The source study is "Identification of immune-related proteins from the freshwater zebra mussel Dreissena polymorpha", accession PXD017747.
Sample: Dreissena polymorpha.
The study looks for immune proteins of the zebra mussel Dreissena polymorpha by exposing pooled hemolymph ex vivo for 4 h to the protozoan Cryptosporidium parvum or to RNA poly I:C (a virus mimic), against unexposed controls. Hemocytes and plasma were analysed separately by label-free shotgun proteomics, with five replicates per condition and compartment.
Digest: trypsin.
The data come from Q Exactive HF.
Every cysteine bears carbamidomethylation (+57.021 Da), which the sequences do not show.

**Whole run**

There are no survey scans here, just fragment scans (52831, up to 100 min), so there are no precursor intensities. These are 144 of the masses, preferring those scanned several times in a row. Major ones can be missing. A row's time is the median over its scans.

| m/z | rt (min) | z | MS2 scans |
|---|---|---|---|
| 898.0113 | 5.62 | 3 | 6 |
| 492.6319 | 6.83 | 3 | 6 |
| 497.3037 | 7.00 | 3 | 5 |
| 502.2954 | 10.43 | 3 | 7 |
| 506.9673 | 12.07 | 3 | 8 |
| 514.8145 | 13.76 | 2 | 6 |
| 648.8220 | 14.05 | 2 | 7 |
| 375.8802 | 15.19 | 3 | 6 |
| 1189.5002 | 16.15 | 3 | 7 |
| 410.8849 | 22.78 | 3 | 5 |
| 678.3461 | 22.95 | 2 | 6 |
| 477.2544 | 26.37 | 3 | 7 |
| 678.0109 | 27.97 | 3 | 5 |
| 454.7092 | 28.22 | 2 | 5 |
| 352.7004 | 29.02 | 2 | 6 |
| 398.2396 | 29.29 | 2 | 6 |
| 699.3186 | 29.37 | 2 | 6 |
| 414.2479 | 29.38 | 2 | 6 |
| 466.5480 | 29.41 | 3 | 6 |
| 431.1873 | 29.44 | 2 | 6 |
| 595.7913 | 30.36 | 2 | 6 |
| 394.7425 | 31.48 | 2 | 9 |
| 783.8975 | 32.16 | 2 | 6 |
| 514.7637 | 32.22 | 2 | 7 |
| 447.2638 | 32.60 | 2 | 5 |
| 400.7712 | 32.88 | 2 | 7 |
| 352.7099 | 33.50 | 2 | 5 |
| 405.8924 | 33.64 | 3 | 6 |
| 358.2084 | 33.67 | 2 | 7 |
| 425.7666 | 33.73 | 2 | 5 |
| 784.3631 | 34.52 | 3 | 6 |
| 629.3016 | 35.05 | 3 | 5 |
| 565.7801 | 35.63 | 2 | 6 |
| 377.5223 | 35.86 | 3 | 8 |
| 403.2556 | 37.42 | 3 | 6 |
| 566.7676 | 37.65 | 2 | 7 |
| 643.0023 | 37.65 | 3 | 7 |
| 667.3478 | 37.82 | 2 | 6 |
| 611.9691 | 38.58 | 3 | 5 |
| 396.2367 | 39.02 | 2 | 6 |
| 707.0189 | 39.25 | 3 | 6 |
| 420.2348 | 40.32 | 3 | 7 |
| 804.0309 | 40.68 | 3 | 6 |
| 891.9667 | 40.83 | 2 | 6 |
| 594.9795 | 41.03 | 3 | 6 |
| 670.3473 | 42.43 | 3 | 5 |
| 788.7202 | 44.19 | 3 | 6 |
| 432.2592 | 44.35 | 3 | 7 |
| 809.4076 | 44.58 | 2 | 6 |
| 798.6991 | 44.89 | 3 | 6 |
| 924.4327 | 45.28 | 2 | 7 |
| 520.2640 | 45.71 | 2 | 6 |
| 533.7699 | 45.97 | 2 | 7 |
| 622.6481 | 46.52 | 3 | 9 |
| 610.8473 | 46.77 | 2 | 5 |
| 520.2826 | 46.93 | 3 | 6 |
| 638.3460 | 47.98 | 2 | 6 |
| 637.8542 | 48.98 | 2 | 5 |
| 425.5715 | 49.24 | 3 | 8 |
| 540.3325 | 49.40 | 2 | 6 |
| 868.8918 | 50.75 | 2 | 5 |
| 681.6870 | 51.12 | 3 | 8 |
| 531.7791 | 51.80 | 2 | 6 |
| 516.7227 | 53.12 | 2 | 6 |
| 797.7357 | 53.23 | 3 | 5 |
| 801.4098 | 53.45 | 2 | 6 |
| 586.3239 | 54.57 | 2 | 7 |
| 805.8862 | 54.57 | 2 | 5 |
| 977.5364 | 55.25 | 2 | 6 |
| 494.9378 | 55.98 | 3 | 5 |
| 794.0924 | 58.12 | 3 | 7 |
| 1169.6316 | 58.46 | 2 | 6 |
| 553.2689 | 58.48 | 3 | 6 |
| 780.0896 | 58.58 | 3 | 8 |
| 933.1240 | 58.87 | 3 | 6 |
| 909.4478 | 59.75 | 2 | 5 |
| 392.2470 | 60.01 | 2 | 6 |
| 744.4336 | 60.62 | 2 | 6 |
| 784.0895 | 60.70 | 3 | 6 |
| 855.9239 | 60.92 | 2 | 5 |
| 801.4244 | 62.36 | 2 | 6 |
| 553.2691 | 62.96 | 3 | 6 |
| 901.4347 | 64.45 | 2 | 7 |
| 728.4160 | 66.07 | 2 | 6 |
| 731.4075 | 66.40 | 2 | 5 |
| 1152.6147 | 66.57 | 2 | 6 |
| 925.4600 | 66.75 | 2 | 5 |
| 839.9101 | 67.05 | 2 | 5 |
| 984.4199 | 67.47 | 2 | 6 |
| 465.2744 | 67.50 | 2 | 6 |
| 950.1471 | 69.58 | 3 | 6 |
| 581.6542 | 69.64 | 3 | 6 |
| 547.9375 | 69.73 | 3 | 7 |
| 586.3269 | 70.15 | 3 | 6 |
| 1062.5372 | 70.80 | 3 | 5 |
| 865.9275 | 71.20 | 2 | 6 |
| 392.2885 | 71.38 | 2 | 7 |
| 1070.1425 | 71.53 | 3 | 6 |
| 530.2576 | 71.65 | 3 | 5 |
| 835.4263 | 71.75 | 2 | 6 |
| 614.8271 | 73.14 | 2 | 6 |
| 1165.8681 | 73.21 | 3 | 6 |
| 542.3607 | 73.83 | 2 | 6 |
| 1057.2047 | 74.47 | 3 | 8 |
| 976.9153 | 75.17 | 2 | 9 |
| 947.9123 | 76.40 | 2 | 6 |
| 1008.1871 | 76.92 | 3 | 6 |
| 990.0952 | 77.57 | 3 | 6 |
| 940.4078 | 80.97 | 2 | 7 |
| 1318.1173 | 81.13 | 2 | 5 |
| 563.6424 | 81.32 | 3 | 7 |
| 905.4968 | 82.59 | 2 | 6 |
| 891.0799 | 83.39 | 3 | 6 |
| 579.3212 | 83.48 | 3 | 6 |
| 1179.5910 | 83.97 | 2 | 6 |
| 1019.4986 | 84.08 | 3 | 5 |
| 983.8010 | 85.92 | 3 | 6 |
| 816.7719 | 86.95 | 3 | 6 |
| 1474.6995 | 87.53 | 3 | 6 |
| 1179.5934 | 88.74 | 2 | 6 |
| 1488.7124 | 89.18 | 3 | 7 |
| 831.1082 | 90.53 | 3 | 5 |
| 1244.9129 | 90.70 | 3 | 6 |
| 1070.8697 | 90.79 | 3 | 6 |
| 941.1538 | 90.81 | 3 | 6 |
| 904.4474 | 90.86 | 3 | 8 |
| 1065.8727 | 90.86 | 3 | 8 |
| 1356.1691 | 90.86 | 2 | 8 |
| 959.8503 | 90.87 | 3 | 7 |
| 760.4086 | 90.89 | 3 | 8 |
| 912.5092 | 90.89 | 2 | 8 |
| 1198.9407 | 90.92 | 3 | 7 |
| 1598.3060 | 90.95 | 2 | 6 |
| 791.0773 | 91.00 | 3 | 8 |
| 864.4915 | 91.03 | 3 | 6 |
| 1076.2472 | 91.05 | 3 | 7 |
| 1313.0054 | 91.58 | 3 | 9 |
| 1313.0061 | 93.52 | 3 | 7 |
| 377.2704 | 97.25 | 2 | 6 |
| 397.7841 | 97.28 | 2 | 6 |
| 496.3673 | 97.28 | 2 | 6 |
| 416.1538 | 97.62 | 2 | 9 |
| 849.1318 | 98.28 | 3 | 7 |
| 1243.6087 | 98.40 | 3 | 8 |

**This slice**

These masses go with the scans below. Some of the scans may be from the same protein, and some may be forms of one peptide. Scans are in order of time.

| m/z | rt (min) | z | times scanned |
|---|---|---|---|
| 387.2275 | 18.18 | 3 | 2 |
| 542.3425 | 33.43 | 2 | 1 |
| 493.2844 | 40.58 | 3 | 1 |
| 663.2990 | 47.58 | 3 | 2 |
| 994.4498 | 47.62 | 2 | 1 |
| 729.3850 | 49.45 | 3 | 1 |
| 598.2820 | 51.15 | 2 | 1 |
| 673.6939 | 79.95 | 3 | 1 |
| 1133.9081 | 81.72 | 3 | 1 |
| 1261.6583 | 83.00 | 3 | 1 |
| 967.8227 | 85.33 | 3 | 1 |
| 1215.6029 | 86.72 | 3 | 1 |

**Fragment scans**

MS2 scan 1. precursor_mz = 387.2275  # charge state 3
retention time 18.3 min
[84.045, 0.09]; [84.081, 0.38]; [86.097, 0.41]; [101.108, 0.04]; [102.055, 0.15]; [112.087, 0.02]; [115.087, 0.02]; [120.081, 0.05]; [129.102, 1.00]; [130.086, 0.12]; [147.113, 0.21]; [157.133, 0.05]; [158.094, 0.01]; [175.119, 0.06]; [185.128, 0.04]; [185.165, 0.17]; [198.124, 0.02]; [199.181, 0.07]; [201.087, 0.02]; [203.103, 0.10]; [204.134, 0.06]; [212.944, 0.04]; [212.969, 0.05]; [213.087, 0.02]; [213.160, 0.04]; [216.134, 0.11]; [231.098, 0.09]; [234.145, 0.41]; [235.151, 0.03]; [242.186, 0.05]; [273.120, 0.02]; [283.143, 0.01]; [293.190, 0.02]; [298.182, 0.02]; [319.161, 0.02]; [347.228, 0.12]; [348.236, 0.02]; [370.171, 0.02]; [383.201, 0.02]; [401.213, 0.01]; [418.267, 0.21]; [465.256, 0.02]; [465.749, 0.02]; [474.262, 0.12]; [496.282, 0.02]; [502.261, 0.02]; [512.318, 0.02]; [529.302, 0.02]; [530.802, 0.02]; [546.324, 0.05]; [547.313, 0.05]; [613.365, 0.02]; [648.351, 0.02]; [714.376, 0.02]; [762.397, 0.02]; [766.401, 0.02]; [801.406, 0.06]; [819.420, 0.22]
Assignments:
147.113  y1
234.145  y2
347.228  y3
418.267  y4
547.313  y5
648.351  y6
762.397  y7
819.420  y8
474.262  y9++
530.802  y10++
213.160  b2
512.318  b5
613.365  b6
129.102  y1-H2O
130.086  y1-NH3
216.134  y2-H2O
529.302  y5-H2O
801.406  y8-H2O
401.213  y8-H2O++
465.256  y9-H2O++
465.749  y9-NH3++
298.182  b6-H2O++
185.165  a2
157.133  AL-CO internal
185.128  AL internal
201.087  EA internal
203.103  TE-CO internal
213.087  TE-H2O internal
231.098  TE internal
242.186  LK internal
273.120  GNT internal
84.045  immonium E-H2O
84.081  immonium K-NH3
86.097  immonium L/I
101.108  immonium K
102.055  immonium E
235.151  y2 isotope
Match: VLKGNTEALSK
Match confidence: almost certain

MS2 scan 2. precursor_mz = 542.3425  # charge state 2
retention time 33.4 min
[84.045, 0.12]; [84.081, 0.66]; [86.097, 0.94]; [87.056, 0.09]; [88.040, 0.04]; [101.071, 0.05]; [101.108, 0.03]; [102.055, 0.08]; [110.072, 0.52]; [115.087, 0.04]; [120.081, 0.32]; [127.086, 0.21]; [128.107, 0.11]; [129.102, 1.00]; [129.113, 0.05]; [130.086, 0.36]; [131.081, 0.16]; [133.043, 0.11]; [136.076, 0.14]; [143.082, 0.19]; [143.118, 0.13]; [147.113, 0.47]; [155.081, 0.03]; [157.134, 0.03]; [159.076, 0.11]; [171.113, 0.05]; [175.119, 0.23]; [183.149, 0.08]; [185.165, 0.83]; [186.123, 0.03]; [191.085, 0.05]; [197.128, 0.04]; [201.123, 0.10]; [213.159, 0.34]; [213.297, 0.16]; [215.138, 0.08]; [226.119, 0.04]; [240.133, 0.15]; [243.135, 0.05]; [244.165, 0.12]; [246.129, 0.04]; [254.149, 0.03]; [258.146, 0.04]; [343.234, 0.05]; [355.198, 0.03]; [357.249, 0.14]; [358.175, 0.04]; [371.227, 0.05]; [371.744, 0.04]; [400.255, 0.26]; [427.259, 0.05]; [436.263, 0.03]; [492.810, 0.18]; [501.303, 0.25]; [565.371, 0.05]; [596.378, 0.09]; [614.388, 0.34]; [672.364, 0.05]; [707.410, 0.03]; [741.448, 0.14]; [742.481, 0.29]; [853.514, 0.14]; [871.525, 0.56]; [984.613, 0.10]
Assignments:
147.113  y1
343.234  y3
400.255  y4
501.303  y5
614.388  y6
742.481  y7
371.744  y7++
871.525  y8
436.263  y8++
984.613  y9
492.810  y9++
213.159  b2
741.448  b7
371.227  b7++
129.102  y1-H2O
130.086  y1-NH3
596.378  y6-H2O
853.514  y8-H2O
427.259  y8-H2O++
565.371  b5-H2O
185.165  a2
127.086  GP-CO internal
131.081  TG-CO internal
155.081  GP internal
159.076  TG internal
197.128  PV internal
215.138  LT internal
240.133  EK-H2O internal
243.135  LE internal
254.149  GPV internal
258.146  EK internal
355.198  TGPV internal
84.045  immonium E-H2O
84.081  immonium K-NH3
86.097  immonium L/I
101.108  immonium K
102.055  immonium E
Match: VLEKLTGPVK
Match confidence: almost certain

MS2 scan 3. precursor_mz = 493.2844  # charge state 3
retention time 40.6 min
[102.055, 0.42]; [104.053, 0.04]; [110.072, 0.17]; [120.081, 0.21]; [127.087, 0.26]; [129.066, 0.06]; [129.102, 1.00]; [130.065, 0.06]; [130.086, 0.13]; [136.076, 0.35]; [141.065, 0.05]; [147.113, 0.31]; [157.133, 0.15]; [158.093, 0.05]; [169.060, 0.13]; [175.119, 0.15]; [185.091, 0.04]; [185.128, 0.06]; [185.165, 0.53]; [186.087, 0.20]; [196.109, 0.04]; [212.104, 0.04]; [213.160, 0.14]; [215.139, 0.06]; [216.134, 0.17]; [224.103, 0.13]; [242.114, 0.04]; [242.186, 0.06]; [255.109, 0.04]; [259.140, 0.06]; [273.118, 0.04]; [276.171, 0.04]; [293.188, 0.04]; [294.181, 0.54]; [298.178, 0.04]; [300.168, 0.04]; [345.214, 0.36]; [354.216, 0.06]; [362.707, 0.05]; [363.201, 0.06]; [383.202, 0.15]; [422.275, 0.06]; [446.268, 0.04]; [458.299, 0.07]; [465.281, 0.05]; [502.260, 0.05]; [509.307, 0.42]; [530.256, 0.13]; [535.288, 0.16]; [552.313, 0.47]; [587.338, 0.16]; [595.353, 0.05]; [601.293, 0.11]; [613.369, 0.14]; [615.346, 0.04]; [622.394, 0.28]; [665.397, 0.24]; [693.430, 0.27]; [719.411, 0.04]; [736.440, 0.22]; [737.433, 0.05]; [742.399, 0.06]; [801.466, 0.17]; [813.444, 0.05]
Against scan 1, this peptide measures about 318.17 Da heavier. The peaks in common include scan 1's b2, b6 and y1. Moved by the same mass: that scan's y2 to 552.313 (y4 here), y3 to 665.397 (y5 here), y4 to 736.440 (y6 here).
Assignments:
147.113  y1
294.181  y2
465.281  y3
552.313  y4
665.397  y5
736.440  y6
213.160  b2
613.369  b6
813.444  b8
129.102  y1-H2O
130.086  y1-NH3
276.171  y2-H2O
535.288  y4-NH3
719.411  y6-NH3
595.353  b6-H2O
298.178  b6-H2O++
362.707  b7-H2O++
185.165  a2
255.109  GNT-H2O internal
273.118  GNT internal
300.168  KGN internal
102.055  immonium E
120.081  immonium F
Match: VLKGNTEALSK(carb)FK
Match confidence: highly likely

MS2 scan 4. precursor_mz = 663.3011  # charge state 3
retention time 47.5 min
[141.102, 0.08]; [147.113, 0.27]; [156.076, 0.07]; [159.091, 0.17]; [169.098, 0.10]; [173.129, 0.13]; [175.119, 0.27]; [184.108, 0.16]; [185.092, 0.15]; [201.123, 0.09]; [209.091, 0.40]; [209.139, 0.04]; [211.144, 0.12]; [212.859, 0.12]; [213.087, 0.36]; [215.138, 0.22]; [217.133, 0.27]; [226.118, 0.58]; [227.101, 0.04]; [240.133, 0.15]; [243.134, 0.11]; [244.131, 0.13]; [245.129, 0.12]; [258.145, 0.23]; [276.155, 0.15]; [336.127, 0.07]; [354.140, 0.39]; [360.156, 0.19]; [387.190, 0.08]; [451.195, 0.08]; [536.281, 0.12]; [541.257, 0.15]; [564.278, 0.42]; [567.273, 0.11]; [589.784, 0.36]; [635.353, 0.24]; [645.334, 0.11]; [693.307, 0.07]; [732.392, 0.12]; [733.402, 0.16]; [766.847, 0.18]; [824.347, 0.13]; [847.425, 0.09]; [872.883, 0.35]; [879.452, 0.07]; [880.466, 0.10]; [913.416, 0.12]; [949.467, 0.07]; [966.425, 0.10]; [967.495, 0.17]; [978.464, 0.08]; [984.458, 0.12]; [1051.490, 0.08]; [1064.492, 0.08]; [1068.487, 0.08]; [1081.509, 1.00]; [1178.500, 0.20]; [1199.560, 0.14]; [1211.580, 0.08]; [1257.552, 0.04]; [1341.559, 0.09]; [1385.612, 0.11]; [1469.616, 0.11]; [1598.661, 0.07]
Assignments:
147.113  y1
276.155  y2
567.273  y4
1068.487  y8
1199.560  y9
1385.612  y10
693.307  y10++
766.847  y11++
824.347  y12++
872.883  y13++
244.131  b2
258.145  y2-H2O
387.190  y3-NH3
1051.490  y8-NH3
226.118  b2-H2O
227.101  b2-NH3
360.156  PDF internal
159.091  immonium W
Match: DKPDFWMTREDYQEK
Match confidence: almost certain

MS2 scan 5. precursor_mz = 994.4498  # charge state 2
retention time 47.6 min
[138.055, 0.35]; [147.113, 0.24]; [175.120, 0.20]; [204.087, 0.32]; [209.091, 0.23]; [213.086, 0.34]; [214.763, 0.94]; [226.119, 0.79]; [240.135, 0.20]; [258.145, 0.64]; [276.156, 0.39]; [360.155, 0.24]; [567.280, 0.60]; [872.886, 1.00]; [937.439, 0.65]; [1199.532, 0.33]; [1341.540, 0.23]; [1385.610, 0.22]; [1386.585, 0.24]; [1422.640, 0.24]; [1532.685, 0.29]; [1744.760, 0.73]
Same neutral mass as scan 4, at another charge and at about the same time. Recurring here: scan 4's y1, y2, y4, y10 and y13++.
Assignments:
147.113  y1
276.156  y2
567.280  y4
1199.532  y9
1385.610  y10
1532.685  y11
1744.760  y13
872.886  y13++
258.145  y2-H2O
226.119  b2-H2O
213.086  PD internal
360.155  PDF internal
Match: DKPDFWMTREDYQEK
Match confidence: almost certain

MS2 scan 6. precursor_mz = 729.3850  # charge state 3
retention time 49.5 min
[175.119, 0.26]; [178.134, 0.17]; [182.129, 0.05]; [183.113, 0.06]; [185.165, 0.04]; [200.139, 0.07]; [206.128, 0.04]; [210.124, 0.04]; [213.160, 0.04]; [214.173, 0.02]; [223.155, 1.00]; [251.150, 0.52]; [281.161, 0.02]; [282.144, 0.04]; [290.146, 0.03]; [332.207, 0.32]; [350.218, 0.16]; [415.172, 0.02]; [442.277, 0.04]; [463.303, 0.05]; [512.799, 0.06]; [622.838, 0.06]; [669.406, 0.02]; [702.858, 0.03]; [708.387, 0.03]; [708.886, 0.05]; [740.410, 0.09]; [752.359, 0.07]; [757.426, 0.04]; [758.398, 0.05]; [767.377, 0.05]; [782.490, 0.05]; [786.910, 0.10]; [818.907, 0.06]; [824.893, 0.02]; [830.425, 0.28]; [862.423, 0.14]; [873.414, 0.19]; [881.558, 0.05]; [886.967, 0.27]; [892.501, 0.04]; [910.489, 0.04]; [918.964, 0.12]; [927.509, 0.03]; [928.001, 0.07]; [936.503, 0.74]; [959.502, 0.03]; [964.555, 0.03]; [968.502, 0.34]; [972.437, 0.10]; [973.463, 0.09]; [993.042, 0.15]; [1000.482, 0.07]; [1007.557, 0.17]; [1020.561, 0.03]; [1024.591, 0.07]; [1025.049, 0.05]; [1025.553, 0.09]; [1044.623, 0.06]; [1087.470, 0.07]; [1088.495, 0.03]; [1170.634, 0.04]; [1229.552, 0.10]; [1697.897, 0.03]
Assignments:
175.119  y1
757.426  y6
1024.591  y9
512.799  y9++
818.907  y15++
862.423  y16++
918.964  y17++
968.502  y18++
1025.049  y19++
251.150  b2
350.218  b3
463.303  b4
740.410  y6-NH3
1007.557  y9-NH3
1170.634  y10-NH3
786.910  y15-CH4SO++
830.425  y16-CH4SO++
886.967  y17-CH4SO++
936.503  y18-CH4SO++
959.502  y18-H2O++
993.042  y19-CH4SO++
332.207  b3-H2O
223.155  a2
185.165  IV-CO internal
213.160  IV internal
1025.553  y19++ isotope
Match: HIVLSGGSTM(ox)YPGLPSRLER
Match confidence: highly likely

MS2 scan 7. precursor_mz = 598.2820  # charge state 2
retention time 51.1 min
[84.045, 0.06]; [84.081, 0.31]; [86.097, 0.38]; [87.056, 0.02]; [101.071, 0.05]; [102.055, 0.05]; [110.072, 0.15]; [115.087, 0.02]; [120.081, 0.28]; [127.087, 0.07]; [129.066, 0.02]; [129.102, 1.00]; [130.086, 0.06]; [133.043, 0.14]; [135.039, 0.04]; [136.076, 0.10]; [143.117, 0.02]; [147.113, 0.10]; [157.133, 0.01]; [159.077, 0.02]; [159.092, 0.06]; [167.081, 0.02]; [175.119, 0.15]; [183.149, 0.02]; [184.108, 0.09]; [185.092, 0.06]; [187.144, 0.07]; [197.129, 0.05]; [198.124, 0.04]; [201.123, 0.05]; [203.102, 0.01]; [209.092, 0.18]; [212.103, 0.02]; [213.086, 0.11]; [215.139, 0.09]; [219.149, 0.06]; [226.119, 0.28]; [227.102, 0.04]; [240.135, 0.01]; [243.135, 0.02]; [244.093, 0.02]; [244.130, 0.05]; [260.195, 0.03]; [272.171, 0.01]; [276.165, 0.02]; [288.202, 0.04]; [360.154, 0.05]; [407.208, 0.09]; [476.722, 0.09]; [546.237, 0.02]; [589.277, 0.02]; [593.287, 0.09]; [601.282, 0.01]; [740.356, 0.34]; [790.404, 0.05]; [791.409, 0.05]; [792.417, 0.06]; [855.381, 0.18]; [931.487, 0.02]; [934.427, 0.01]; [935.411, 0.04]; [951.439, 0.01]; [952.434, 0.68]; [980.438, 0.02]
Relative to scan 4, this peptide measures about 792.33 Da lighter. Recurring here: scan 4's b2. Shifted by that mass, divided by the ion's charge: scan 4's y10 to 593.287 (y4 here), y13++ to 476.722 (y7++ here).
Assignments:
175.119  y1
276.165  y2
407.208  y3
593.287  y4
740.356  y5
855.381  y6
952.434  y7
476.722  y7++
244.130  b2
934.427  y7-H2O
935.411  y7-NH3
226.119  b2-H2O
227.102  b2-NH3
589.277  parent-H2O++
360.154  PDF internal
546.237  PDFW internal
84.081  immonium K-NH3
120.081  immonium F
159.092  immonium W
Match: DKPDFWMTR
Match confidence: almost certain

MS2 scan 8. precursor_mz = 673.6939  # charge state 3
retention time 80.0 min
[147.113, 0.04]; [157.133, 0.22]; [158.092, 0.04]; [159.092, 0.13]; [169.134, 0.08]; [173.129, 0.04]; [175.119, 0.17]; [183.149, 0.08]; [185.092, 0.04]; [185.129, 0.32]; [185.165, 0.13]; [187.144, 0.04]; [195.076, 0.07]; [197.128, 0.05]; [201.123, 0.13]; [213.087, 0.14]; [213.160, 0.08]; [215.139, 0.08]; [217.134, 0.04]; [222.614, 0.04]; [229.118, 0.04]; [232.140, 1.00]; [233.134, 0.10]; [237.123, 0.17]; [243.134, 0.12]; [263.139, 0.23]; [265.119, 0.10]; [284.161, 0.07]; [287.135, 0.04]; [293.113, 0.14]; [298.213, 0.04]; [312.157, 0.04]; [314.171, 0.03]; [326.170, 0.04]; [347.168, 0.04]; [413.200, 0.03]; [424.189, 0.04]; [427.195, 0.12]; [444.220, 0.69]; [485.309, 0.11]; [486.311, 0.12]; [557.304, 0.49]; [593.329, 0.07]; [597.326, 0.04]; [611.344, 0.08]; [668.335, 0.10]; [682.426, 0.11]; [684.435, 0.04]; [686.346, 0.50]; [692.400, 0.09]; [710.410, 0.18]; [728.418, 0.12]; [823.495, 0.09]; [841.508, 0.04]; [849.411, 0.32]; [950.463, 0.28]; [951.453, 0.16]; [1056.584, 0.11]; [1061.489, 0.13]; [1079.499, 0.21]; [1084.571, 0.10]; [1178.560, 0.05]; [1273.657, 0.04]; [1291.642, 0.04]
Assignments:
175.119  y1
232.140  y2
347.168  y3
444.220  y4
222.614  y4++
557.304  y5
686.346  y6
849.411  y7
950.463  y8
1079.499  y9
1178.560  y10
1291.642  y11
185.129  b2
298.213  b3
728.418  b7
841.508  b8
158.092  y1-NH3
427.195  y4-NH3
668.335  y6-H2O
1061.489  y9-H2O
611.344  b6-H2O
710.410  b7-H2O
823.495  b8-H2O
157.133  a2
173.129  TV-CO internal
185.092  PD-CO internal
185.165  VL-CO internal
201.123  TV internal
213.087  PD internal
213.160  VL internal
215.139  LE-CO internal
229.118  VE internal
237.123  TY-CO internal
243.134  LE internal
265.119  TY internal
293.113  YE internal
314.171  ALE internal
326.170  LPD internal
Match: LALETTVLVETYELPDGR
Match confidence: almost certain

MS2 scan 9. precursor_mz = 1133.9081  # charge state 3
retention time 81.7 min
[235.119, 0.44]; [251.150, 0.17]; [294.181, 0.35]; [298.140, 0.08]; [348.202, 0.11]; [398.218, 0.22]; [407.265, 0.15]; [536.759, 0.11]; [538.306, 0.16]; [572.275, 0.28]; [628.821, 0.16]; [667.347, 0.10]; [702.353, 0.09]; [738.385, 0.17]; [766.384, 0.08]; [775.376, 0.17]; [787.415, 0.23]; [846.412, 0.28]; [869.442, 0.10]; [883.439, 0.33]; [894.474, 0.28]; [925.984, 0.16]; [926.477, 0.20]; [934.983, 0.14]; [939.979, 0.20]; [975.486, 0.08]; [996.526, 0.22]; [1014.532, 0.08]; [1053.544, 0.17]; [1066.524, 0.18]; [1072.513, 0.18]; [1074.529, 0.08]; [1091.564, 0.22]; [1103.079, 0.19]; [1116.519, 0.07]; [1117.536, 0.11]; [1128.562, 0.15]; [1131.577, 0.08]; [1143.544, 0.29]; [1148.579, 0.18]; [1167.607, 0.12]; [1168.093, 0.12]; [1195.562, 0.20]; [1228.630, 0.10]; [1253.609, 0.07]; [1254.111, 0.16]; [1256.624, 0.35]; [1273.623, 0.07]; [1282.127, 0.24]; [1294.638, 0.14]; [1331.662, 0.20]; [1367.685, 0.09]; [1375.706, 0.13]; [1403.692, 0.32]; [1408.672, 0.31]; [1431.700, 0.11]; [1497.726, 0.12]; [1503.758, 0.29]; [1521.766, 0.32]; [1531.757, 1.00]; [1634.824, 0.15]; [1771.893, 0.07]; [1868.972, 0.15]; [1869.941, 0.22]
Assignments:
294.181  y2
407.265  y3
538.306  y4
667.347  y5
738.385  y6
894.474  y8
1066.524  y10
1195.562  y11
1294.638  y12
1408.672  y13
1521.766  y14
1634.824  y15
1771.893  y16
1868.972  y17
934.983  y17++
775.376  b7
846.412  b8
1072.513  b10
536.759  b10++
1143.544  b11
572.275  b11++
1256.624  b12
628.821  b12++
1403.692  b13
702.353  b13++
1531.757  b14
766.384  b14++
883.439  b16++
939.979  b17++
996.526  b18++
1053.544  b19++
1103.079  b20++
1167.607  b21++
1253.609  b23++
1282.127  b24++
1331.662  b25++
1431.700  b27++
1503.758  y14-H2O
925.984  y17-H2O++
926.477  y17-NH3++
1273.623  b24-NH3++
1228.630  a12
1375.706  a13
235.119  PH internal
251.150  HL internal
298.140  EAP internal
348.202  PHL internal
1254.111  b23++ isotope
Match: VGGERFEAPEALFQPHLINVEGDGVAEMLFK
Match confidence: almost certain

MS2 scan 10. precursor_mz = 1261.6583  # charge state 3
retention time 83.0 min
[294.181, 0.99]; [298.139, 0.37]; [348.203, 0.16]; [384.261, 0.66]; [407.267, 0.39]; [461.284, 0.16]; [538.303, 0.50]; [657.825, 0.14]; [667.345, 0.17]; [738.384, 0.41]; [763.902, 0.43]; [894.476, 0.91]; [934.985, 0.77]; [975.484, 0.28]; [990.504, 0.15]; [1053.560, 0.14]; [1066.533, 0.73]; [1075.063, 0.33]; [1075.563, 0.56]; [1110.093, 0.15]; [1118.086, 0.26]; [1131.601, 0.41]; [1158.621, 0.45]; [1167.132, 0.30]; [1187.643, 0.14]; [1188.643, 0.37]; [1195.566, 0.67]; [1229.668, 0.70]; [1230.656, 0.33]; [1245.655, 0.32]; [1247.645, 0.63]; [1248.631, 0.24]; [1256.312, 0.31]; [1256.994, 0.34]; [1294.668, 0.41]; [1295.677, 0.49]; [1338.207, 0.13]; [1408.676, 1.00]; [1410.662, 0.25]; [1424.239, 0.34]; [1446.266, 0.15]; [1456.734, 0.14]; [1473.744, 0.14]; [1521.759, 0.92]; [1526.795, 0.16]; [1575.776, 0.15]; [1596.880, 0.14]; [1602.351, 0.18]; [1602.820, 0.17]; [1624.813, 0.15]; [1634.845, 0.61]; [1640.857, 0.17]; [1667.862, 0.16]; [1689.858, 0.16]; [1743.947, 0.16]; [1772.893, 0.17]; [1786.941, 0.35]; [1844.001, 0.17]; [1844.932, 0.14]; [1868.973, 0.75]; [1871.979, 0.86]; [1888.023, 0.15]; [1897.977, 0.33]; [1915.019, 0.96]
Compared with scan 9, this peptide measures about 383.25 Da heavier. Recurring here: that scan's y8, y10, y11, y13, y14, y15, y17 and y17++. Shifted by that mass, divided by the ion's charge: that scan's b7 to 1158.621 (b10 here), b8 to 1229.668 (b11 here), b11 to 1526.795 (b14 here), b11++ to 763.902 (b14++ here), b13 to 1786.941 (b16 here).
Assignments:
294.181  y2
407.267  y3
538.303  y4
667.345  y5
738.384  y6
894.476  y8
1066.533  y10
1195.566  y11
1408.676  y13
1521.759  y14
1634.845  y15
1868.973  y17
934.985  y17++
384.261  b3
1158.621  b10
1229.668  b11
1526.795  b14
763.902  b14++
1786.941  b16
1915.019  b17
1075.063  b19++
1131.601  b20++
1473.744  b27++
990.504  y18-NH3++
1897.977  b17-NH3
298.139  EAP internal
348.203  PHL internal
461.284  PHLI internal
1075.563  b19++ isotope
Match: VIK(carb)VGGERFEAPEALFQPHLINVEGDGVAEMLFK
Match confidence: highly likely

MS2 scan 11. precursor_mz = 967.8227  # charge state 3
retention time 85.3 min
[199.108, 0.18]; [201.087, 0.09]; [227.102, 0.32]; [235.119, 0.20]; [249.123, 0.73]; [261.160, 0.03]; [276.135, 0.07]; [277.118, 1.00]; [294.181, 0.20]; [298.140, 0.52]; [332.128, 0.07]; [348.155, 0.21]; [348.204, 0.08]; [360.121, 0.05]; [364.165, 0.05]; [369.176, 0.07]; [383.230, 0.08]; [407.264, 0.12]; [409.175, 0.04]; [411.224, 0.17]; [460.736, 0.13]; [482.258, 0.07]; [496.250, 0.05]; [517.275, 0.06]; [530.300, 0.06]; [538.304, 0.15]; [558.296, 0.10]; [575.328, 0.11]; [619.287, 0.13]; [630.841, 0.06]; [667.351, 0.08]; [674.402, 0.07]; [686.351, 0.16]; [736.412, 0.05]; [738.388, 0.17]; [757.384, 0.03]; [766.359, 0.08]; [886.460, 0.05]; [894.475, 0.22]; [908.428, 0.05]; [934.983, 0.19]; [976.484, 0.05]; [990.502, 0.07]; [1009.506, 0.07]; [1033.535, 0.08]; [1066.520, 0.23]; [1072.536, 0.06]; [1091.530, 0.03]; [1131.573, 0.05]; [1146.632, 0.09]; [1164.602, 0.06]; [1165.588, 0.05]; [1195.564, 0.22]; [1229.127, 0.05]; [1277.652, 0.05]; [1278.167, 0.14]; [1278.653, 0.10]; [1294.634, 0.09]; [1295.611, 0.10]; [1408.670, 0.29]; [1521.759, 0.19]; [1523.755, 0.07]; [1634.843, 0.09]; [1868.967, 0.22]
Compared with scan 9, this peptide measures about 498.26 Da lighter. Shared peaks include that scan's y10, y11, y12, y13, y14, y15, y17 and y17++. Moved by the same mass: that scan's b7 to 277.118 (b2 here), b8 to 348.155 (b3 here).
Assignments:
294.181  y2
407.264  y3
538.304  y4
667.351  y5
738.388  y6
894.475  y8
1009.506  y9
1066.520  y10
1195.564  y11
1294.634  y12
1408.670  y13
1521.759  y14
1634.843  y15
886.460  y16++
1868.967  y17
934.983  y17++
1072.536  y19++
1164.602  y21++
1229.127  y22++
1277.652  y23++
277.118  b2
348.155  b3
496.250  y9-H2O++
990.502  y18-NH3++
249.123  a2
199.108  PE-CO internal
201.087  EA internal
227.102  PE internal
235.119  PH internal
261.160  LF internal
276.135  FQ internal
298.140  EAP internal
332.128  AEM internal
348.204  PHL internal
369.176  APEA internal
411.224  PEAL internal
558.296  PEALF internal
575.328  PHLIN internal
674.402  PHLINV internal
686.351  PEALFQ internal
Match: FEAPEALFQPHLINVEGDGVAEMLFK
Match confidence: almost certain

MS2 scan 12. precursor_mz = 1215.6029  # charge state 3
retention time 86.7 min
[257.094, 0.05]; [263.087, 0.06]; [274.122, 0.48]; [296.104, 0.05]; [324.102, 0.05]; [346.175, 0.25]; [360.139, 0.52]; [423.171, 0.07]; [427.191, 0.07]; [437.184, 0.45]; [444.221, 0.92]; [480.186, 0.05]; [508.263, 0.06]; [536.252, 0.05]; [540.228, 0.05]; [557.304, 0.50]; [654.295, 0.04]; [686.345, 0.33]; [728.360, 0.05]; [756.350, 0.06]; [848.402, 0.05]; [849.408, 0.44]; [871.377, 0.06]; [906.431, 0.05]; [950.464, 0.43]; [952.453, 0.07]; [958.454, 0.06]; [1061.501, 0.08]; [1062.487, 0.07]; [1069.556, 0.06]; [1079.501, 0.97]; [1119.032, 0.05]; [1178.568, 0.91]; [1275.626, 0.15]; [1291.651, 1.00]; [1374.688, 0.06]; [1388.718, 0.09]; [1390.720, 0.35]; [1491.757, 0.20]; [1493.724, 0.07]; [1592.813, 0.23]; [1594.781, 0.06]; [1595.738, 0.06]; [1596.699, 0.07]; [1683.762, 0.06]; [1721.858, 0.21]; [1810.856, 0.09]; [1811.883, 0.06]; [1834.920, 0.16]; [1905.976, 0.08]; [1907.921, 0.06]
Relative to scan 8, the neutral mass is about 1625.73 Da heavier. Shared peaks include that scan's y4, y5, y6, y7, y8, y9, y10 and y11. Moved by the same mass: that scan's b2 to 1810.856 (b15 here).
Assignments:
444.221  y4
557.304  y5
686.345  y6
849.408  y7
950.464  y8
1079.501  y9
1178.568  y10
1291.651  y11
1390.720  y12
1491.757  y13
1592.813  y14
1721.858  y15
1905.976  y17
274.122  b2
437.184  b3
536.252  b4
1810.856  b15
427.191  y4-NH3
1119.032  b19-H2O++
296.104  CY-CO internal
324.102  CY internal
423.171  CYV internal
Match: LCYVGYDIEQEQKLALETTVLVETYELPDGR
Match confidence: almost certain

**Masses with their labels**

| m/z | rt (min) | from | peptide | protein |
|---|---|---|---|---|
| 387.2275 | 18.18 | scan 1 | VLKGNTEALSK | Actin-related protein 2 (A0A9D3Z2V3) |
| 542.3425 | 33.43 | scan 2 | VLEKLTGPVK | Actin-related protein 2 (A0A9D3Z2V3) |
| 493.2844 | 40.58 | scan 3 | VLKGNTEALSK(carb)FK | Actin-related protein 2 (A0A9D3Z2V3) |
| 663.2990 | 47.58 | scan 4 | DKPDFWMTREDYQEK | Actin-related protein 2 (A0A9D3Z2V3) |
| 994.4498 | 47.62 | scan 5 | DKPDFWMTREDYQEK | Actin-related protein 2 (A0A9D3Z2V3) |
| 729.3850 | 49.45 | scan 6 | HIVLSGGSTM(ox)YPGLPSRLER | Actin-related protein 2 (A0A9D3Z2V3) |
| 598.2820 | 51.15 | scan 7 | DKPDFWMTR | Actin-related protein 2 (A0A9D3Z2V3) |
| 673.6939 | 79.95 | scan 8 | LALETTVLVETYELPDGR | Actin-related protein 2 (A0A9D3Z2V3) |
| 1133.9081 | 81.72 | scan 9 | VGGERFEAPEALFQPHLINVEGDGVAEMLFK | Actin-related protein 2 (A0A9D3Z2V3) |
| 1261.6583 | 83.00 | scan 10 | VIK(carb)VGGERFEAPEALFQPHLINVEGDGVAEMLFK | Actin-related protein 2 (A0A9D3Z2V3) |
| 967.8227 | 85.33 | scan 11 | FEAPEALFQPHLINVEGDGVAEMLFK | Actin-related protein 2 (A0A9D3Z2V3) |
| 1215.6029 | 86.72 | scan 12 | LCYVGYDIEQEQKLALETTVLVETYELPDGR | Actin-related protein 2 (A0A9D3Z2V3) |

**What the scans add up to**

- Scans 1, 2, 3, 4, 5, 6, 7, 8, 9, 10, 11 and 12: 11 peptides of Actin-related protein 2 (DPMN_071390, A0A9D3Z2V3). These scans cover residues 220-284, 300-319, 329-341, 367-381 and 385-394 of its 394 residues.